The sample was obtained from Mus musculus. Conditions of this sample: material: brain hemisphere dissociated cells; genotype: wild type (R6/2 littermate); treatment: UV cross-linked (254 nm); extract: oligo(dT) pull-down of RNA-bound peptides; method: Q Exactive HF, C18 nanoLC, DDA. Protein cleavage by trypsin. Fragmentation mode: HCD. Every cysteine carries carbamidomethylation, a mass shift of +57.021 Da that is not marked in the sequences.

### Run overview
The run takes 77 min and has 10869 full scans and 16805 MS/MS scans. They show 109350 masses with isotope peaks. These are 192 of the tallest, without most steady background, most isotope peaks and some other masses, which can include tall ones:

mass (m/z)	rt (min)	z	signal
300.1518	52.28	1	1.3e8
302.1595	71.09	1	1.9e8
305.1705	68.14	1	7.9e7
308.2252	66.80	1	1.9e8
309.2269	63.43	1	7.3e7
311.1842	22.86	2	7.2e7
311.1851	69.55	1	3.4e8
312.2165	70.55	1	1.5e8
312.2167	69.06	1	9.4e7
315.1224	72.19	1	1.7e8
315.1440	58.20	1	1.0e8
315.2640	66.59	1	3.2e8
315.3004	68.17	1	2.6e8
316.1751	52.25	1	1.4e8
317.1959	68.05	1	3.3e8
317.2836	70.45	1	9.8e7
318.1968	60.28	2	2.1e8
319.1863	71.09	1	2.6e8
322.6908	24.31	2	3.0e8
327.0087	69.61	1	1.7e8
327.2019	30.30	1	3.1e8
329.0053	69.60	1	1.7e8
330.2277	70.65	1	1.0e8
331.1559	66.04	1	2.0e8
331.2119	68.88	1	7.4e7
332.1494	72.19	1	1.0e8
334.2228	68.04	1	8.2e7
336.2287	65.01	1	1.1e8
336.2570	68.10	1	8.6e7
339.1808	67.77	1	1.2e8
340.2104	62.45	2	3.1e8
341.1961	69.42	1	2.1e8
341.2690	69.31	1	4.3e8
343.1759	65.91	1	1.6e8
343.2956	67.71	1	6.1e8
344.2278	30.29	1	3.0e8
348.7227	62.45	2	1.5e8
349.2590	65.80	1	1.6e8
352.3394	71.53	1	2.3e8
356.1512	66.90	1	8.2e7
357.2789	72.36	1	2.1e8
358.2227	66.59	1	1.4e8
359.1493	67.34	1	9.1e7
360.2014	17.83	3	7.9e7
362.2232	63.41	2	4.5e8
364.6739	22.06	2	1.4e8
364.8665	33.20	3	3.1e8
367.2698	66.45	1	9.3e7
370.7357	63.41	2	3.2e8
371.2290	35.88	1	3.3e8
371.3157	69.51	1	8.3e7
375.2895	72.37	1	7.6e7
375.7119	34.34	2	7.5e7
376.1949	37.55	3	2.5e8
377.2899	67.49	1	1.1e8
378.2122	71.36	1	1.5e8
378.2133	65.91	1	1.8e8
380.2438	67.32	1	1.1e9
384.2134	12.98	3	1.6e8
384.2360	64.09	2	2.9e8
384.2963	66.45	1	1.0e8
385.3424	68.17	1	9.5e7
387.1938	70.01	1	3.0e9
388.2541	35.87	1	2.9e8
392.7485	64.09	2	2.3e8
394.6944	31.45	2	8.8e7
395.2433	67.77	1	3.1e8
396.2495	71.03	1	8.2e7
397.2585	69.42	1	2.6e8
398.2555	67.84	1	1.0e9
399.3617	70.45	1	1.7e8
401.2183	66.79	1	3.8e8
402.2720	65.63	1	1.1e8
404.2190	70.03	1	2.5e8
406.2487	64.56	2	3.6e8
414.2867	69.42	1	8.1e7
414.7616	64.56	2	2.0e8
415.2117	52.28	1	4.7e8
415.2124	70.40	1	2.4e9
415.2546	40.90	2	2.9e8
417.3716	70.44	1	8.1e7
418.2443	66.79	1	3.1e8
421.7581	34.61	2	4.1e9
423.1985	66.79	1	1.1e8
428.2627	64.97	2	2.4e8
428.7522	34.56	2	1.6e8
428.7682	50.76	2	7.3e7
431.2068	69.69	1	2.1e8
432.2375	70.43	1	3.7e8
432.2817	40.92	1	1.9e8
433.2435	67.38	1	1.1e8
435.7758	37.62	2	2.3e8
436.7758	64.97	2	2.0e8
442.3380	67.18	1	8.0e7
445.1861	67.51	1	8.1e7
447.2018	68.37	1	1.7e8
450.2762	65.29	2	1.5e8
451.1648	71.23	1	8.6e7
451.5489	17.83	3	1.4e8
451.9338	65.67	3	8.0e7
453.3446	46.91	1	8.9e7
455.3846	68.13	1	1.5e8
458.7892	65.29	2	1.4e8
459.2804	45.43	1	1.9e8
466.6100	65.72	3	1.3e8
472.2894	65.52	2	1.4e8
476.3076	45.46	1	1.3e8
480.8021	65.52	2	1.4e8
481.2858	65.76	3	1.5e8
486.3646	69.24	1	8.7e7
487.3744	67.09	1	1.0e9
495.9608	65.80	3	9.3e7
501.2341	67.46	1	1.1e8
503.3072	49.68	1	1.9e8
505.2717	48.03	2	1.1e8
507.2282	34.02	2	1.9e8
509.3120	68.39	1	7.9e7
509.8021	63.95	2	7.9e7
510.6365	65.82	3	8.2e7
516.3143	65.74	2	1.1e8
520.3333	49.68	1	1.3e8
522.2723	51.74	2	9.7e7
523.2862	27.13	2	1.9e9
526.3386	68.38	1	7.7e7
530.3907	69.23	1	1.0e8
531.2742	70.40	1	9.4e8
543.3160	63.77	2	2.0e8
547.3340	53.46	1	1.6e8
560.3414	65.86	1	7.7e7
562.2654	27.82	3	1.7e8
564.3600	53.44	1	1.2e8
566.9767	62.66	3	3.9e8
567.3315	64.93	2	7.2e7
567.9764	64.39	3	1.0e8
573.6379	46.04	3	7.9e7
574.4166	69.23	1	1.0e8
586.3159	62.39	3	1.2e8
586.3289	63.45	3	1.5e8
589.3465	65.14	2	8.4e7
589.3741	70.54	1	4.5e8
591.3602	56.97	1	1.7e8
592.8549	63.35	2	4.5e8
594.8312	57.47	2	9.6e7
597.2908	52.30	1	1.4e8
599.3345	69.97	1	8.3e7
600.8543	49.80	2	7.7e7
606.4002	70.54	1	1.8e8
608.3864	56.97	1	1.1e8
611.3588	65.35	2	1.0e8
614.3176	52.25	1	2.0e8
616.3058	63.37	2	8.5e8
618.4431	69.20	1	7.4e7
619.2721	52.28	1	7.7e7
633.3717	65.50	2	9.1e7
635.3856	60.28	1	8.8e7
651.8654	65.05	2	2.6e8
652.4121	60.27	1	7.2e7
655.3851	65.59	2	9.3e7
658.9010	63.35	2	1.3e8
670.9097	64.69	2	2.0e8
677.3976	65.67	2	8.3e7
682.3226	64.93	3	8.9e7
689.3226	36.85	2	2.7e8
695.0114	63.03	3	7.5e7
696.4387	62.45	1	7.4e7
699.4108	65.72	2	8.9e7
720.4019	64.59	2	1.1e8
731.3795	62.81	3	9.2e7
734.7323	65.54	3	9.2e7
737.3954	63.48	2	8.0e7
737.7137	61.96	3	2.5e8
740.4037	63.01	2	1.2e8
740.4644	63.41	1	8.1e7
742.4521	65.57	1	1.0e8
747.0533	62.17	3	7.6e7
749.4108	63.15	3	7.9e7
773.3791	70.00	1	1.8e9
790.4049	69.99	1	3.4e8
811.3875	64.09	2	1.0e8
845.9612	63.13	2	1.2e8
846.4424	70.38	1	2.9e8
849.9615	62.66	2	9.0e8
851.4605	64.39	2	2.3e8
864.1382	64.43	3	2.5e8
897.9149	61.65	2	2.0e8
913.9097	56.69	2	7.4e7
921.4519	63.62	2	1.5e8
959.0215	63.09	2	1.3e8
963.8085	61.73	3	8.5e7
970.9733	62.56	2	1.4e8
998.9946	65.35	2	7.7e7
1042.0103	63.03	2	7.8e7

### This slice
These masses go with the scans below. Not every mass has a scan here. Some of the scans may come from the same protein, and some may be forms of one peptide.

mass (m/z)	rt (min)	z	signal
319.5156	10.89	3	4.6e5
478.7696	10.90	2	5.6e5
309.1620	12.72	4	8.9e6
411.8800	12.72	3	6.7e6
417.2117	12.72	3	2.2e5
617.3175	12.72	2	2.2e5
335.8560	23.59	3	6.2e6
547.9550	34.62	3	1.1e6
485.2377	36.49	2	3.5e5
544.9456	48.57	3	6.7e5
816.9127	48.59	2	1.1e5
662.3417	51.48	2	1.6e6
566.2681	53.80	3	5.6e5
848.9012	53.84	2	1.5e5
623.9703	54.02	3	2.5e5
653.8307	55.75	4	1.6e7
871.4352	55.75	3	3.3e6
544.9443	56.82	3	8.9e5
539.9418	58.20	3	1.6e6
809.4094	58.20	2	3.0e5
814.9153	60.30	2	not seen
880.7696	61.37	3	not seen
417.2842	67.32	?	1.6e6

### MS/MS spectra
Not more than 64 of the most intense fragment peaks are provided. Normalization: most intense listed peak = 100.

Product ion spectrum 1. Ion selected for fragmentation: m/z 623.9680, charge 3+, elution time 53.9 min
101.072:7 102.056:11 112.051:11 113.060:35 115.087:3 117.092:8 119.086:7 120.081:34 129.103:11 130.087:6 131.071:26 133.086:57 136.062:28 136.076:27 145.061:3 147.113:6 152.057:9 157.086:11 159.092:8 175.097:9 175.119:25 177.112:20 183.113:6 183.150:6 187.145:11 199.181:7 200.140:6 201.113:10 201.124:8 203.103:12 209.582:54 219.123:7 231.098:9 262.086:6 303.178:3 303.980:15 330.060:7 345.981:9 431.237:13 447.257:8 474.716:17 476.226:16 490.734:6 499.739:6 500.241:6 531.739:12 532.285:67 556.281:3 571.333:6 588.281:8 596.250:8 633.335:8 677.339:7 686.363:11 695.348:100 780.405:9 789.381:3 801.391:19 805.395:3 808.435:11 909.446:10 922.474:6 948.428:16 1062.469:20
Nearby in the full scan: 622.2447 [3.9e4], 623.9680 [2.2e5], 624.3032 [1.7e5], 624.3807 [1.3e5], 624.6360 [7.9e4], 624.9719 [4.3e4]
Annotated peaks: y(1) (175.119), y(2) (303.178), y(3) (431.237), y(4) (532.285), y(5) (695.348), y(6) (808.435), y(7) (922.474), b(4) (476.226), b(6) (686.363), b(7) (801.391), b(8) (948.428), b(8)^2+ (474.716), b(9) (1062.469), b(9)^2+ (531.739), b(10)^2+ (588.281), y(5)-18 (677.339), a(2) (145.061), int M[+15.9949]N (262.086), imm(Q) (101.072), imm(F) (120.081), imm(Y) (136.076)
ID: N[+0.9840]GFRPLDM[+15.9949]NLYTQQR
Assignment confidence: 95%
Next best: -
Protein: La-related protein 4B (Larp4b, Q6A0A2)

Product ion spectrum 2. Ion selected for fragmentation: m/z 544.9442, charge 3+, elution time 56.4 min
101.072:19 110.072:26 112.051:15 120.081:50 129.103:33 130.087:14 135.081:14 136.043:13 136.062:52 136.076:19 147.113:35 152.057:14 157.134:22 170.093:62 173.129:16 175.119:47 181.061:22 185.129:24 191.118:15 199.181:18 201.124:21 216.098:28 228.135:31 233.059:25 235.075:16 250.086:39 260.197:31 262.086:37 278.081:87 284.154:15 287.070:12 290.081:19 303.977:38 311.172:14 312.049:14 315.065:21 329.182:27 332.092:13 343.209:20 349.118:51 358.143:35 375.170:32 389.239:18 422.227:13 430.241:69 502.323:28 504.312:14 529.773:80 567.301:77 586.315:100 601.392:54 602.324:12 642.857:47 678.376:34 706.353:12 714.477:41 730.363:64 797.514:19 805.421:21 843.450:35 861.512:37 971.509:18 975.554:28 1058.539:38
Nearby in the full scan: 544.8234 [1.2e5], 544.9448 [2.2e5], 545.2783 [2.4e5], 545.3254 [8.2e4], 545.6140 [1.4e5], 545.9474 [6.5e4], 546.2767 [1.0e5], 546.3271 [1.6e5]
Annotated peaks: y(1) (175.119), y(3) (343.209), y(4) (430.241), y(5) (567.301), y(5)^2+ (284.154), y(6) (730.363), y(7) (843.450), y(7)^2+ (422.227), y(8) (971.509), y(9) (1058.539), y(9)^2+ (529.773), y(10)^2+ (586.315), y(11)^2+ (642.857), y(12)^2+ (678.376), b(2) (278.081), b(3) (349.118), b(3)-17 (332.092), a(2) (250.086), int AL-28 (157.134), int LS-28 (173.129), int AL (185.129), int LS (201.124), int SQ (216.098), int M[+31.9898]A (235.075), int LSQ-18 (311.172), int LSQ (329.182), imm(Q) (101.072), imm(H) (110.072), imm(Y) (136.076)
ID: NM[+31.9898]ALLSQLYHSPAR
Assignment confidence: 85%
Next best: -
Protein: ELAV-like protein 1 (Elavl1, P70372)

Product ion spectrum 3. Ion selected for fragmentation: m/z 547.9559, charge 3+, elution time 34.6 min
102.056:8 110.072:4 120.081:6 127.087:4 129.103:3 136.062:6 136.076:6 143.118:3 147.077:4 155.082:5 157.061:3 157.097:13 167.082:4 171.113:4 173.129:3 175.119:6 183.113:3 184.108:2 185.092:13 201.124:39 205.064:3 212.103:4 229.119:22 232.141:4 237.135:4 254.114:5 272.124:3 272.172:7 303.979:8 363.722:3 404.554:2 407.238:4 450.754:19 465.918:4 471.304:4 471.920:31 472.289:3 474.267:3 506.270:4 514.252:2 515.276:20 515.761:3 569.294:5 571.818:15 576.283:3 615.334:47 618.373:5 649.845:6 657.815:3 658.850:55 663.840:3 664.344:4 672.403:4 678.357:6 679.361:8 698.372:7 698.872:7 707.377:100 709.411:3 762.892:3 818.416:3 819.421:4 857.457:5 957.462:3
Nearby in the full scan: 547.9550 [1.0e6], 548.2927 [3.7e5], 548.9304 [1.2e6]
Annotated peaks: y(1) (175.119), y(2) (232.141), y(7)^2+ (363.722), y(8)^2+ (407.238), y(9)^2+ (450.754), y(10)^2+ (515.276), y(11)^2+ (571.818), y(12)^2+ (615.334), y(13)^2+ (658.850), y(14)^2+ (707.377), y(14)^3+ (471.920), b(2) (229.119), y(7)-17 (709.411), y(10)-18^2+ (506.270), y(13)-18^2+ (649.845), y(14)-18^2+ (698.372), y(15)-18^2+ (762.892), a(2) (201.124), int PG-28 (127.087), int GL-28 (143.118), int PG (155.082), int PS-28 (157.097), int PS-18 (167.082), int GL (171.113), int PS (185.092), int PSS-18 (254.114), int PSS (272.124), int PSSLE (514.252), imm(E) (102.056), y(14)-18^2+ isotope (698.872)
ID: VEPSSLESSPGLGR[+14.0157]GR
Assignment confidence: 80%
Next best: -
Protein: La-related protein 4B (Larp4b, Q6A0A2), if the peptide is right

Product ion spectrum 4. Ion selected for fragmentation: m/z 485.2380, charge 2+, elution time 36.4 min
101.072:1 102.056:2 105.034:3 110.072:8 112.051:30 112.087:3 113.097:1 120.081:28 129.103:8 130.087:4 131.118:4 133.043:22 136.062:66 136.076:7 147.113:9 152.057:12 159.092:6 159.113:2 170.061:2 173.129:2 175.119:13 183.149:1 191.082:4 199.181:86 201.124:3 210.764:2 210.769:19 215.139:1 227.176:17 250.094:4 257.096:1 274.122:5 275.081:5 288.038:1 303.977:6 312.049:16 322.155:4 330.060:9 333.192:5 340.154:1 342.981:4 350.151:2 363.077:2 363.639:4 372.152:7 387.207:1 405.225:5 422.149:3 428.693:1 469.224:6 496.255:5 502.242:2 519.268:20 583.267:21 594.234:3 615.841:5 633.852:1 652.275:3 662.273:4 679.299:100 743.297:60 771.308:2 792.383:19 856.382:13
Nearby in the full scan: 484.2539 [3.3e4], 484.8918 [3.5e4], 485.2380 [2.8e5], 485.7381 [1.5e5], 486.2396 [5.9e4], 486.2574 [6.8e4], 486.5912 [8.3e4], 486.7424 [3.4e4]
Annotated peaks: y(1) (175.119), y(2) (322.155), y(3) (469.224), y(4) (583.267), y(5) (743.297), y(5)^2+ (372.152), y(6) (856.382), y(6)^2+ (428.693), b(2) (227.176), b(3) (387.207), y(3)-64 (405.225), y(4)-64 (519.268), y(5)-64 (679.299), y(5)-64^2+ (340.154), y(5)-17^2+ (363.639), y(6)-64 (792.383), a(2) (199.181), int CNF (422.149), imm(R-17) (112.087), imm(F) (120.081), imm(C(cam)) (133.043)
ID: LLCNFM[+15.9949]R
Assignment confidence: 99%
Next best: -
Protein: Proteasome subunit alpha type-1 (Psma1, Q9R1P4)

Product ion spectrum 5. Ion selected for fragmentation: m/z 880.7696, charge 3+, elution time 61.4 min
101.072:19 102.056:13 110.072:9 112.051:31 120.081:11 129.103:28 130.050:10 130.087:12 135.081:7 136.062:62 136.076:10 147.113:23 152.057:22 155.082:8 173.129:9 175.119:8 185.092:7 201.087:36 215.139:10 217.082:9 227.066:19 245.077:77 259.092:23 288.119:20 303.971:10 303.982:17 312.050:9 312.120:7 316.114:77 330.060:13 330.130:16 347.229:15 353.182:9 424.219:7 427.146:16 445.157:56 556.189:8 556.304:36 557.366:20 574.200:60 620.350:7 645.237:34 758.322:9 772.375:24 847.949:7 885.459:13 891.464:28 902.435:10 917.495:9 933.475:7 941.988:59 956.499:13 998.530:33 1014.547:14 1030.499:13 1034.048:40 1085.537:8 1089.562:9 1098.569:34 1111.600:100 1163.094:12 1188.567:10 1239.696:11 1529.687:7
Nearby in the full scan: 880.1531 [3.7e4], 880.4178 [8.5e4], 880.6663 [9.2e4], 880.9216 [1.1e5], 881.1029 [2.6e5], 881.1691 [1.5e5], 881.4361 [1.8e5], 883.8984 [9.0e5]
Annotated peaks: y(1) (147.113), y(3) (347.229), y(5) (557.366), y(9) (917.495), y(10) (1014.547), y(11) (1111.600), y(11)^2+ (556.304), y(12) (1239.696), y(12)^2+ (620.350), y(16)^2+ (847.949), y(17)^2+ (891.464), y(18)^2+ (941.988), y(19)^2+ (998.530), y(20)^2+ (1034.048), y(21)^2+ (1098.569), y(22)^2+ (1163.094), b(2) (245.077), b(3) (316.114), b(4) (445.157), b(5) (574.200), b(6) (645.237), b(7) (758.322), b(14) (1529.687), y(1)-18 (129.103), y(1)-17 (130.087), y(18)-17^2+ (933.475), y(21)-18^2+ (1089.562), b(2)-18 (227.066), b(4)-18 (427.146), b(5)-18 (556.189), a(2) (217.082), a(3) (288.119), int PG (155.082), int EA (201.087), int IT (215.139), int EE (259.092), int EAE-18 (312.120), int EAE (330.130), imm(E) (102.056), imm(H) (110.072), imm(F) (120.081)
ID: [+27.9949]-SEAEEAITSFNGHKPPGSSEPITVK
Assignment confidence: 85%
Next best: -
Protein: ELAV-like protein 1 (Elavl1, P70372)

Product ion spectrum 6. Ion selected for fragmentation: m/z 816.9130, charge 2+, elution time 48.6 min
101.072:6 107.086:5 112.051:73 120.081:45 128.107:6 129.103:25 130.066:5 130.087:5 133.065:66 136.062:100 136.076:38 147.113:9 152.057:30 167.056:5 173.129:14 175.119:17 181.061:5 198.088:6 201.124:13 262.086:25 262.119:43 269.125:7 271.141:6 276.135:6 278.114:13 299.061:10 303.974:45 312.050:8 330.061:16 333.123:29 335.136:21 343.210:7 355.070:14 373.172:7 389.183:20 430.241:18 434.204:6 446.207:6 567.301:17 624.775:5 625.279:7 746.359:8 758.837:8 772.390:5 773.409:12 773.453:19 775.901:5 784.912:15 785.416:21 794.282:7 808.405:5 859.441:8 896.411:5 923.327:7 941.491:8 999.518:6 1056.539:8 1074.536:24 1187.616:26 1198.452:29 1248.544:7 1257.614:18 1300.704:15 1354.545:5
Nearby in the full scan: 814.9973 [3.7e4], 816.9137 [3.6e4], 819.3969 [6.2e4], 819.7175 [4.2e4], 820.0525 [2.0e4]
Annotated peaks: none made
ID: unidentified

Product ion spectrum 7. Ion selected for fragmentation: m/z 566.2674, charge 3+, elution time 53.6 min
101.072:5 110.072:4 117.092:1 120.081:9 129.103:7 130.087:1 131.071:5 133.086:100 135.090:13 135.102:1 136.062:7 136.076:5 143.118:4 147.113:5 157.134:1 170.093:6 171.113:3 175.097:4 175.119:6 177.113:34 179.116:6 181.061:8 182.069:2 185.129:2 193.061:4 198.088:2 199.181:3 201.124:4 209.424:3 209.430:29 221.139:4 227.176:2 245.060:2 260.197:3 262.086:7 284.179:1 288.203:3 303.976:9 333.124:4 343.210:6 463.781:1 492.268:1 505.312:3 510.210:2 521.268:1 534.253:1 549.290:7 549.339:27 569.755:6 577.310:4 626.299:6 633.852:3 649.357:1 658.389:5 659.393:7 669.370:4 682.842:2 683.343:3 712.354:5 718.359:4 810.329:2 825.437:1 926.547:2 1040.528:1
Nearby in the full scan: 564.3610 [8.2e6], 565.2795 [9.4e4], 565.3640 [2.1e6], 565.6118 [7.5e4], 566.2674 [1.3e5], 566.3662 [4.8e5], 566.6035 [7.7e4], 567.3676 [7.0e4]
Annotated peaks: y(1) (175.119), y(3) (343.210), y(4) (510.210), y(6) (810.329), y(9)^2+ (569.755), y(10)^2+ (626.299), y(11)^2+ (682.842), y(12)^2+ (718.359), b(2) (262.086), b(3) (333.124), y(5)-98 (549.290), y(6)-98 (712.354), y(7)-98 (825.437), y(9)-98 (1040.528), y(10)-98^2+ (577.310), y(11)-98^2+ (633.852), y(12)-98^2+ (669.370), b(2)-64 (198.088), b(2)-17 (245.060), imm(Q) (101.072), imm(H) (110.072), imm(Y) (136.076)
ID: NM[+15.9949]ALLSQLYHS[+79.9663]PAR
Assignment confidence: 99%
Next best: -
Protein: ELAV-like protein 1 (Elavl1, P70372)

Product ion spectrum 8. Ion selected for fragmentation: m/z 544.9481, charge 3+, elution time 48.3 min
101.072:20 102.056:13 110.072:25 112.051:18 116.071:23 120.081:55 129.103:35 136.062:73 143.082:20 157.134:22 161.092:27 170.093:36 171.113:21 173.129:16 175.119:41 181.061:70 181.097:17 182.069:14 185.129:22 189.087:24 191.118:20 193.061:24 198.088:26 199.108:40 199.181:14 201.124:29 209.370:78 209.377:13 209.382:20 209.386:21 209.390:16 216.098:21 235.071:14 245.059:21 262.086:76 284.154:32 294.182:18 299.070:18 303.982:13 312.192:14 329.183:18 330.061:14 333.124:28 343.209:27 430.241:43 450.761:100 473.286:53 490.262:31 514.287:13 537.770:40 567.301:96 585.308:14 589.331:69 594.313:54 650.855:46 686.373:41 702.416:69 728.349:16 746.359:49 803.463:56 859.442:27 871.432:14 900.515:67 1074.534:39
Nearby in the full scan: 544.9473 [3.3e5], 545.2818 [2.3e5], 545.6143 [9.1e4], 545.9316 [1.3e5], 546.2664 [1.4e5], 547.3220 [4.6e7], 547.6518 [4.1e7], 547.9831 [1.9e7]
Annotated peaks: none made
ID: unassigned

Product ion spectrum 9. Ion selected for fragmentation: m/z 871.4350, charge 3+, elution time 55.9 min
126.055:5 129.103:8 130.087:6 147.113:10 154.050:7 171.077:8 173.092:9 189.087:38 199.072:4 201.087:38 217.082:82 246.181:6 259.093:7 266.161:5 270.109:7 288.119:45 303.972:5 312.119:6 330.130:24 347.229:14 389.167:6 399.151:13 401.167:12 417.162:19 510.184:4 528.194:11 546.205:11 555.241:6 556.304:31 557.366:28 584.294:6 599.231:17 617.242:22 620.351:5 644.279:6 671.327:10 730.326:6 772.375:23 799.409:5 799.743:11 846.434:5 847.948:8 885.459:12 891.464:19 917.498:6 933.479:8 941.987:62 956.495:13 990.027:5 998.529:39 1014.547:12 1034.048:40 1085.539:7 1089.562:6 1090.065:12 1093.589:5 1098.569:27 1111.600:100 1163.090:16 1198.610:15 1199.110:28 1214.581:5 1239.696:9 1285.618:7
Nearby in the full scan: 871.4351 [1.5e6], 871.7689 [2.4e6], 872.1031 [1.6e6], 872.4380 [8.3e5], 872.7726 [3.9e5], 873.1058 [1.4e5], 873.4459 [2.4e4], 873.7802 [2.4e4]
Compared with scan 5, the neutral mass is about 28.00 Da lighter. Recurring here: scan 5's y(12)^2+, y(16)^2+, y(17)^2+, y(18)^2+, y(19)^2+, y(20)^2+, y(21)^2+ and y(22)^2+. Moved by the same mass: that scan's b(4) to 417.162, b(5) to 546.205, b(6) to 617.242, b(7) to 730.326.
Annotated peaks: y(1) (147.113), y(2) (246.181), y(3) (347.229), y(5) (557.366), y(9) (917.498), y(10) (1014.547), y(11) (1111.600), y(11)^2+ (556.304), y(12) (1239.696), y(12)^2+ (620.351), y(16)^2+ (847.948), y(17)^2+ (891.464), y(18)^2+ (941.987), y(19)^2+ (998.529), y(20)^2+ (1034.048), y(21)^2+ (1098.569), y(22)^2+ (1163.090), y(23)^2+ (1198.610), y(23)^3+ (799.409), b(2) (217.082), b(3) (288.119), b(4) (417.162), b(5) (546.205), b(6) (617.242), b(7) (730.326), y(1)-18 (129.103), y(1)-17 (130.087), y(11)-18 (1093.589), y(18)-17^2+ (933.479), y(21)-18^2+ (1089.562), y(21)-17^2+ (1090.065), b(2)-18 (199.072), b(3)-18 (270.109), b(4)-18 (399.151), b(5)-18 (528.194), b(6)-18 (599.231), a(2) (189.087), a(4) (389.167), int EA-28 (173.092), int EA (201.087), int EE (259.093), int HK (266.161), int EAE-18 (312.119), int EAE (330.130), int AEEA (401.167), int PPGSSE (555.241), y(23)^3+ isotope (799.743), y(23)^2+ isotope (1199.110)
ID: SEAEEAITSFNGHKPPGSSEPITVK
Assignment confidence: 99%
Next best: -
Protein: ELAV-like protein 1 (Elavl1, P70372)

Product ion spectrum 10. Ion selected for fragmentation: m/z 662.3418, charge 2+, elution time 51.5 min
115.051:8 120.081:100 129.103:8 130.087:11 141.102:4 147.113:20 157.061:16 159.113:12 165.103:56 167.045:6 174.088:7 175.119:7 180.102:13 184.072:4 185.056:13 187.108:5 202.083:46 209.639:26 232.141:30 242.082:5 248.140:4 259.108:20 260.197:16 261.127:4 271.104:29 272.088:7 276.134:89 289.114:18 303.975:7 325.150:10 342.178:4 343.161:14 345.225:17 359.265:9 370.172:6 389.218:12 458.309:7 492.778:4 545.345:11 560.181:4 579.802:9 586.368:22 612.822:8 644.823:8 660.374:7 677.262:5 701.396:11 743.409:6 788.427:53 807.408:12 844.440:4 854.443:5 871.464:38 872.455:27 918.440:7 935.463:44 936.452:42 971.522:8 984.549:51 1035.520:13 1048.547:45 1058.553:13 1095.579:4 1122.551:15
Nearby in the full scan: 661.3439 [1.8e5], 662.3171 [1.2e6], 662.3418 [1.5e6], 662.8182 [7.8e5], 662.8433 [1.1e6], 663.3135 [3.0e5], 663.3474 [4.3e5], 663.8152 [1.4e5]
Annotated peaks: y(1) (175.119), y(2) (232.141), y(3) (345.225), y(4) (458.309), y(5) (586.368), y(6) (701.396), y(7) (788.427), y(8) (935.463), y(9) (1048.547), b(2) (276.134), b(3) (389.218), y(8)-64 (871.464), y(8)-17 (918.440), y(9)-64 (984.549), y(10)-18^2+ (579.802), b(2)-17 (259.108), a(2) (248.140), int IM[+15.9949] (261.127), imm(F) (120.081)
ID: FQIM[+15.9949]SDQIIGR
Assignment confidence: 99%
Next best: -
Protein: Heat shock factor-binding protein 1 (Hsbp1, Q9CQZ1)
Another precursor seems to contribute: SNSVEM[+15.9949]DWVLK, 2+, precursor 662.32. Ions: y(1) (147.113), b(2) (202.083), y(2) (260.197), b(3) (289.114), y(3) (359.265), y(4) (545.345), y(5) (660.374), y(6) (807.408), y(7) (936.452), y(8) (1035.520), y(9) (1122.551)

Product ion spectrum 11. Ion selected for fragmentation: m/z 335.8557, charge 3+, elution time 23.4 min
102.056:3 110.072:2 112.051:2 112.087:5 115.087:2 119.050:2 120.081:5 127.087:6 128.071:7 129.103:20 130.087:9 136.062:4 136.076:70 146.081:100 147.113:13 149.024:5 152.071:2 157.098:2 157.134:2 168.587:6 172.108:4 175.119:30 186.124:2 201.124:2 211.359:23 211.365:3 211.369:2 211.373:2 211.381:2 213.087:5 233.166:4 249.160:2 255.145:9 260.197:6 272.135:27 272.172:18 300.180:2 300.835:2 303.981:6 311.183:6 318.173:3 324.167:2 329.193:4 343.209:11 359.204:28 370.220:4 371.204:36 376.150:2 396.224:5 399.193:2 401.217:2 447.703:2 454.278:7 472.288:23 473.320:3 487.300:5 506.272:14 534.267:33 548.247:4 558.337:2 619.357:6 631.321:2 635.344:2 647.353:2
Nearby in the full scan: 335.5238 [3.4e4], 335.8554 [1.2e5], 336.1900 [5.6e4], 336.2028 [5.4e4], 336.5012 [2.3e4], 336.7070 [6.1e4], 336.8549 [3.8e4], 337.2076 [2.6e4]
Annotated peaks: y(1) (175.119), y(2) (272.172), y(3) (359.204), y(4) (472.288), b(2) (272.135), b(3) (371.204), b(4) (534.267), b(5) (647.353), y(2)-17 (255.145), y(4)-18 (454.278), a(3) (343.209), a(4) (506.272), a(5) (619.357), int LS (201.124), imm(R-17) (112.087), imm(Y) (136.076)
ID: RDVYLSPR
Assignment confidence: 99%
Next best: -
Protein: RNA binding motif protein, X-linked-like-1 (Rbmxl1, Q91VM5) (or a close relative)

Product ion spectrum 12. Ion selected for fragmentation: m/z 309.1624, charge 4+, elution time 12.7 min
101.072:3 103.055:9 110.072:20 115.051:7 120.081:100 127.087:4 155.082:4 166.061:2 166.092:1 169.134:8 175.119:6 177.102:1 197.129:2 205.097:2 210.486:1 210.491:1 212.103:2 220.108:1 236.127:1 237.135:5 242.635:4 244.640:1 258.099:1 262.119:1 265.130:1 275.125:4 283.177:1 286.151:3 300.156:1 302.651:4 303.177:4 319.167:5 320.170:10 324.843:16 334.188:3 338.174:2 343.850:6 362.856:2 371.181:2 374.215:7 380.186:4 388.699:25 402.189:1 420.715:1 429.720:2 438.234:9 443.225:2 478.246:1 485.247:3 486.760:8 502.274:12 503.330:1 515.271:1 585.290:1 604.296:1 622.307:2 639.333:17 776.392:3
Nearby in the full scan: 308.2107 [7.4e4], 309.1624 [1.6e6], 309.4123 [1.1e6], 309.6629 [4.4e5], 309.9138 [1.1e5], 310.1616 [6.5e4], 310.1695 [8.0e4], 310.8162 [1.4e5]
Annotated peaks: y(1) (175.119), y(2) (303.177), y(3) (374.215), y(4) (502.274), y(5) (639.333), y(5)^2+ (320.170), y(6) (776.392), y(6)^2+ (388.699), y(7)^2+ (438.234), y(8)^2+ (486.760), y(8)^3+ (324.843), y(9)^2+ (515.271), y(9)^3+ (343.850), y(10)^3+ (362.856), b(2) (205.097), b(3) (262.119), y(2)-17 (286.151), y(4)-17 (485.247), y(5)-17 (622.307), y(6)-17^2+ (380.186), y(7)-17^2+ (429.720), y(8)-17^2+ (478.246), a(2) (177.102), int GG (115.051), int GP-28 (127.087), int GP (155.082), int PV-28 (169.134), int PV (197.129), int GGP (212.103), int VH (237.135), int HH (275.125), int PVH (334.188), imm(Q) (101.072), imm(H) (110.072), imm(F) (120.081)
ID: FGGPVHHQAQR
Assignment confidence: 99%
Next best: -
Protein: ELAV-like protein 1 (Elavl1, P70372)

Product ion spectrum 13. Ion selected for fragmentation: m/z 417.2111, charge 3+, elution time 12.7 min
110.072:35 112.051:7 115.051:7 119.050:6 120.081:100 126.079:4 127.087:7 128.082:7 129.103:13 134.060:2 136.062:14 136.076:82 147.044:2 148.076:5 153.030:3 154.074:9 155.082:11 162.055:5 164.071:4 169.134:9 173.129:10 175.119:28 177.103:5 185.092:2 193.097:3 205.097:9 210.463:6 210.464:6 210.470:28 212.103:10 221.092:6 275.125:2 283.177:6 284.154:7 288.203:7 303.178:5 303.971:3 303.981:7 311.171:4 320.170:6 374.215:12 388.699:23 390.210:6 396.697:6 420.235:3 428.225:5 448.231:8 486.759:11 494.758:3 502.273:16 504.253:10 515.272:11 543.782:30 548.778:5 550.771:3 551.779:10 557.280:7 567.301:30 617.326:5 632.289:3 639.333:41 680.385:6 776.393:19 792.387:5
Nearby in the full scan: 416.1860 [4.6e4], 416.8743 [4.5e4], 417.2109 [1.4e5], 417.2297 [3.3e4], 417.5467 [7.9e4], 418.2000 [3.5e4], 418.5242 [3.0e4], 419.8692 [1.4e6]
Annotated peaks: none made
ID: unknown

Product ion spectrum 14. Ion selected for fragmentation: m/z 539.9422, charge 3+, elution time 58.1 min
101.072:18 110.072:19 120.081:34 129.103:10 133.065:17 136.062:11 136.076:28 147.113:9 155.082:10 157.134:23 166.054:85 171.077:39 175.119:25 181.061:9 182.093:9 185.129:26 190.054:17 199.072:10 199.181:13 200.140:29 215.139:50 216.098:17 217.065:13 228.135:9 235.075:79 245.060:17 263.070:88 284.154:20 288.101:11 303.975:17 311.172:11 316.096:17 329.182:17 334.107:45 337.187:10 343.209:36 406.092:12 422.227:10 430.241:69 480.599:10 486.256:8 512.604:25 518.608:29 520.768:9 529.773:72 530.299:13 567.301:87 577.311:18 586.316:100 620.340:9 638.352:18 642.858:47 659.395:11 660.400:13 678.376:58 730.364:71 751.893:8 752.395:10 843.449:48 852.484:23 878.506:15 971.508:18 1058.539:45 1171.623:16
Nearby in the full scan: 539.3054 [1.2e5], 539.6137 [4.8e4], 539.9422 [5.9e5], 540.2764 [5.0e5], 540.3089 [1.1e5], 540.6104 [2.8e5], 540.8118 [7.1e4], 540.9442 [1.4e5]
Against scan 2, the neutral mass is about 15.01 Da lighter. The peaks in common include scan 2's y(7), y(7)^2+, y(8), y(9), y(9)^2+, y(10)^2+, y(11)^2+ and y(12)^2+. Shifted by that mass: that scan's b(2) to 263.070, b(3) to 334.107.
Annotated peaks: y(1) (175.119), y(3) (343.209), y(4) (430.241), y(5) (567.301), y(5)^2+ (284.154), y(6) (730.364), y(7) (843.449), y(7)^2+ (422.227), y(8) (971.508), y(8)^2+ (486.256), y(9) (1058.539), y(9)^2+ (529.773), y(10) (1171.623), y(10)^2+ (586.316), y(11)^2+ (642.858), y(12)^2+ (678.376), y(13)^2+ (751.893), b(2) (263.070), b(3) (334.107), y(9)-18^2+ (520.768), y(10)-18^2+ (577.311), b(2)-64 (199.072), b(2)-18 (245.060), b(3)-18 (316.096), a(2) (235.075), prec-64^3+ (518.608), int AL-28 (157.134), int AL (185.129), int SQ (216.098), int LSQ-18 (311.172), int LSQ (329.182), imm(Q) (101.072), imm(H) (110.072), imm(Y) (136.076), y(13)^2+ isotope (752.395)
ID: N[+0.9840]M[+15.9949]ALLSQLYHSPAR
Assignment confidence: 99%
Next best: -
Protein: ELAV-like protein 1 (Elavl1, P70372)

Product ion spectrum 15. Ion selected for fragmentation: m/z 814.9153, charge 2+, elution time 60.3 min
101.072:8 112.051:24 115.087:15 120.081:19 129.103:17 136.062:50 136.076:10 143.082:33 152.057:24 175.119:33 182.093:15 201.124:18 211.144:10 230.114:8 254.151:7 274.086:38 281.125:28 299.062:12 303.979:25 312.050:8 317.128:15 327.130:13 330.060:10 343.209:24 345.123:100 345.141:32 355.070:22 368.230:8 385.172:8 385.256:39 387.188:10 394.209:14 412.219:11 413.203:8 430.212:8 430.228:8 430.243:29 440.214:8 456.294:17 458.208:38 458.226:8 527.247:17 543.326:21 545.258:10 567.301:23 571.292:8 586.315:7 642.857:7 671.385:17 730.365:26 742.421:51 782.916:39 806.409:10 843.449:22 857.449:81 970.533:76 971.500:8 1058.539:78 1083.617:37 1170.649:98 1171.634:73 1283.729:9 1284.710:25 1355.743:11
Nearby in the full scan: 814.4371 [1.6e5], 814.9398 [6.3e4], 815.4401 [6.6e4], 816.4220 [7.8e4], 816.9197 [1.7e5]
Compared with scan 2, this peptide measures about 3.99 Da lighter. Recurring here: scan 2's y(4), y(5), y(6), y(7), y(8), y(9), y(10)^2+ and y(11)^2+. Moved by the same mass: that scan's b(2) to 274.086, b(3) to 345.123.
Annotated peaks: y(1) (175.119), y(3) (343.209), y(4) (430.243), y(5) (567.301), y(6) (730.365), y(7) (843.449), y(8) (971.500), y(9) (1058.539), y(10) (1171.634), y(10)^2+ (586.315), y(11) (1284.710), y(11)^2+ (642.857), y(12) (1355.743), b(2) (274.086), b(3) (345.123), b(4) (458.208), b(5) (571.292), a(3) (317.128), a(4) (430.212), prec-17^2+ (806.409), imm(Q) (101.072), imm(Y) (136.076)
ID: [+27.9949]-NMALLSQLYHSPAR
Assignment confidence: 85%
Next best: -
Protein: ELAV-like protein 1 (Elavl1, P70372)

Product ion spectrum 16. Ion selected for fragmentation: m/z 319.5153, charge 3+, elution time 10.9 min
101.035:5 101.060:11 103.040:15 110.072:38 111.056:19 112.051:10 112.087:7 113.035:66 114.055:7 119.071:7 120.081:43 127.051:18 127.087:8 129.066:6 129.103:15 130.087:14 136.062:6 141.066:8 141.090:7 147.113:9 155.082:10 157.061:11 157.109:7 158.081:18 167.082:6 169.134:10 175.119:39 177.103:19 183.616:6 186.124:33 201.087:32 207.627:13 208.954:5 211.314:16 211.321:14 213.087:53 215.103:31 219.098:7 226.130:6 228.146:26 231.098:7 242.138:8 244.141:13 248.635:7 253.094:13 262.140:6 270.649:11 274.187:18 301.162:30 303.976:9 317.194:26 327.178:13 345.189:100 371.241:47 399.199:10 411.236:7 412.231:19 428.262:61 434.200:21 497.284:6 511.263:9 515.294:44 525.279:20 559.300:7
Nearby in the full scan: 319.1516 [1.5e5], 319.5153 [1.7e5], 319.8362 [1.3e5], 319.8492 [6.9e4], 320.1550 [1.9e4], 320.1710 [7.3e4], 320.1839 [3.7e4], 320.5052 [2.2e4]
Annotated peaks: y(1) (175.119), y(2) (274.187), y(3) (371.241), y(3)^2+ (186.124), y(4) (428.262), y(5) (515.294), b(2) (244.141), b(3) (345.189), y(1)-18 (157.109), y(4)-17 (411.236), y(5)-18 (497.284), b(2)-18 (226.130), b(3)-18 (327.178), b(5)-18 (511.263), a(3) (317.194), imm(R-17) (112.087)
ID: RSTPSGPVR
Assignment confidence: 99%
Next best: -
Protein: RNA binding motif protein, X-linked-like-1 (Rbmxl1, Q91VM5)

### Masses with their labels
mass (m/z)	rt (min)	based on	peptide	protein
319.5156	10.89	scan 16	RSTPSGPVR	Rbmxl1
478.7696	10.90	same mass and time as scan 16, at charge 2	RSTPSGPVR	Rbmxl1
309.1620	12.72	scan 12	FGGPVHHQAQR	Elavl1
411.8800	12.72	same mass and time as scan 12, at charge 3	FGGPVHHQAQR	Elavl1
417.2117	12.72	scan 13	unlabelled	-
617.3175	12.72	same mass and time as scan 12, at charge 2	FGGPVHHQAQR	Elavl1
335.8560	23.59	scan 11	RDVYLSPR	Rbmxl1 (or a close relative)
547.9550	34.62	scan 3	VEPSSLESSPGLGR[+14.0157]GR (uncertain)	Larp4b, if the peptide is right
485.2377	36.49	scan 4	LLCNFM[+15.9949]R	Psma1
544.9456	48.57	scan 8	unlabelled	-
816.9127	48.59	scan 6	unlabelled	-
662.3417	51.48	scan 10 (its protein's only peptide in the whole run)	FQIM[+15.9949]SDQIIGR	Hsbp1 (rests on one peptide)
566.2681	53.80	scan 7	NM[+15.9949]ALLSQLYHS[+79.9663]PAR	Elavl1
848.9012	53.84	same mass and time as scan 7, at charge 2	NM[+15.9949]ALLSQLYHS[+79.9663]PAR	Elavl1
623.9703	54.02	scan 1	N[+0.9840]GFRPLDM[+15.9949]NLYTQQR	Larp4b
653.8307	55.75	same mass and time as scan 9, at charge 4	SEAEEAITSFNGHKPPGSSEPITVK	Elavl1
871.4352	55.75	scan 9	SEAEEAITSFNGHKPPGSSEPITVK	Elavl1
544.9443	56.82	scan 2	NM[+31.9898]ALLSQLYHSPAR	Elavl1
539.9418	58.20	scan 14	N[+0.9840]M[+15.9949]ALLSQLYHSPAR	Elavl1
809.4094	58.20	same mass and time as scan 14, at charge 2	N[+0.9840]M[+15.9949]ALLSQLYHSPAR	Elavl1
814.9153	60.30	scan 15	[+27.9949]-NMALLSQLYHSPAR	Elavl1
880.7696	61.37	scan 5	[+27.9949]-SEAEEAITSFNGHKPPGSSEPITVK	Elavl1
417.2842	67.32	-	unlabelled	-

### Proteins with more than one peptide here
- Scans 2, 5, 7, 9, 12, 14 and 15: 3 peptides of ELAV-like protein 1 (Elavl1, P70372). These scans cover residues 158-182, 192-205 and 207-217 of its 326 residues.
- Scans 11 and 16: 2 peptides of RNA binding motif protein, X-linked-like-1 (Rbmxl1, Q91VM5). These scans cover residues 161-169 and 200-207 of its 388 residues. 1 of the peptides could also come from a close relative.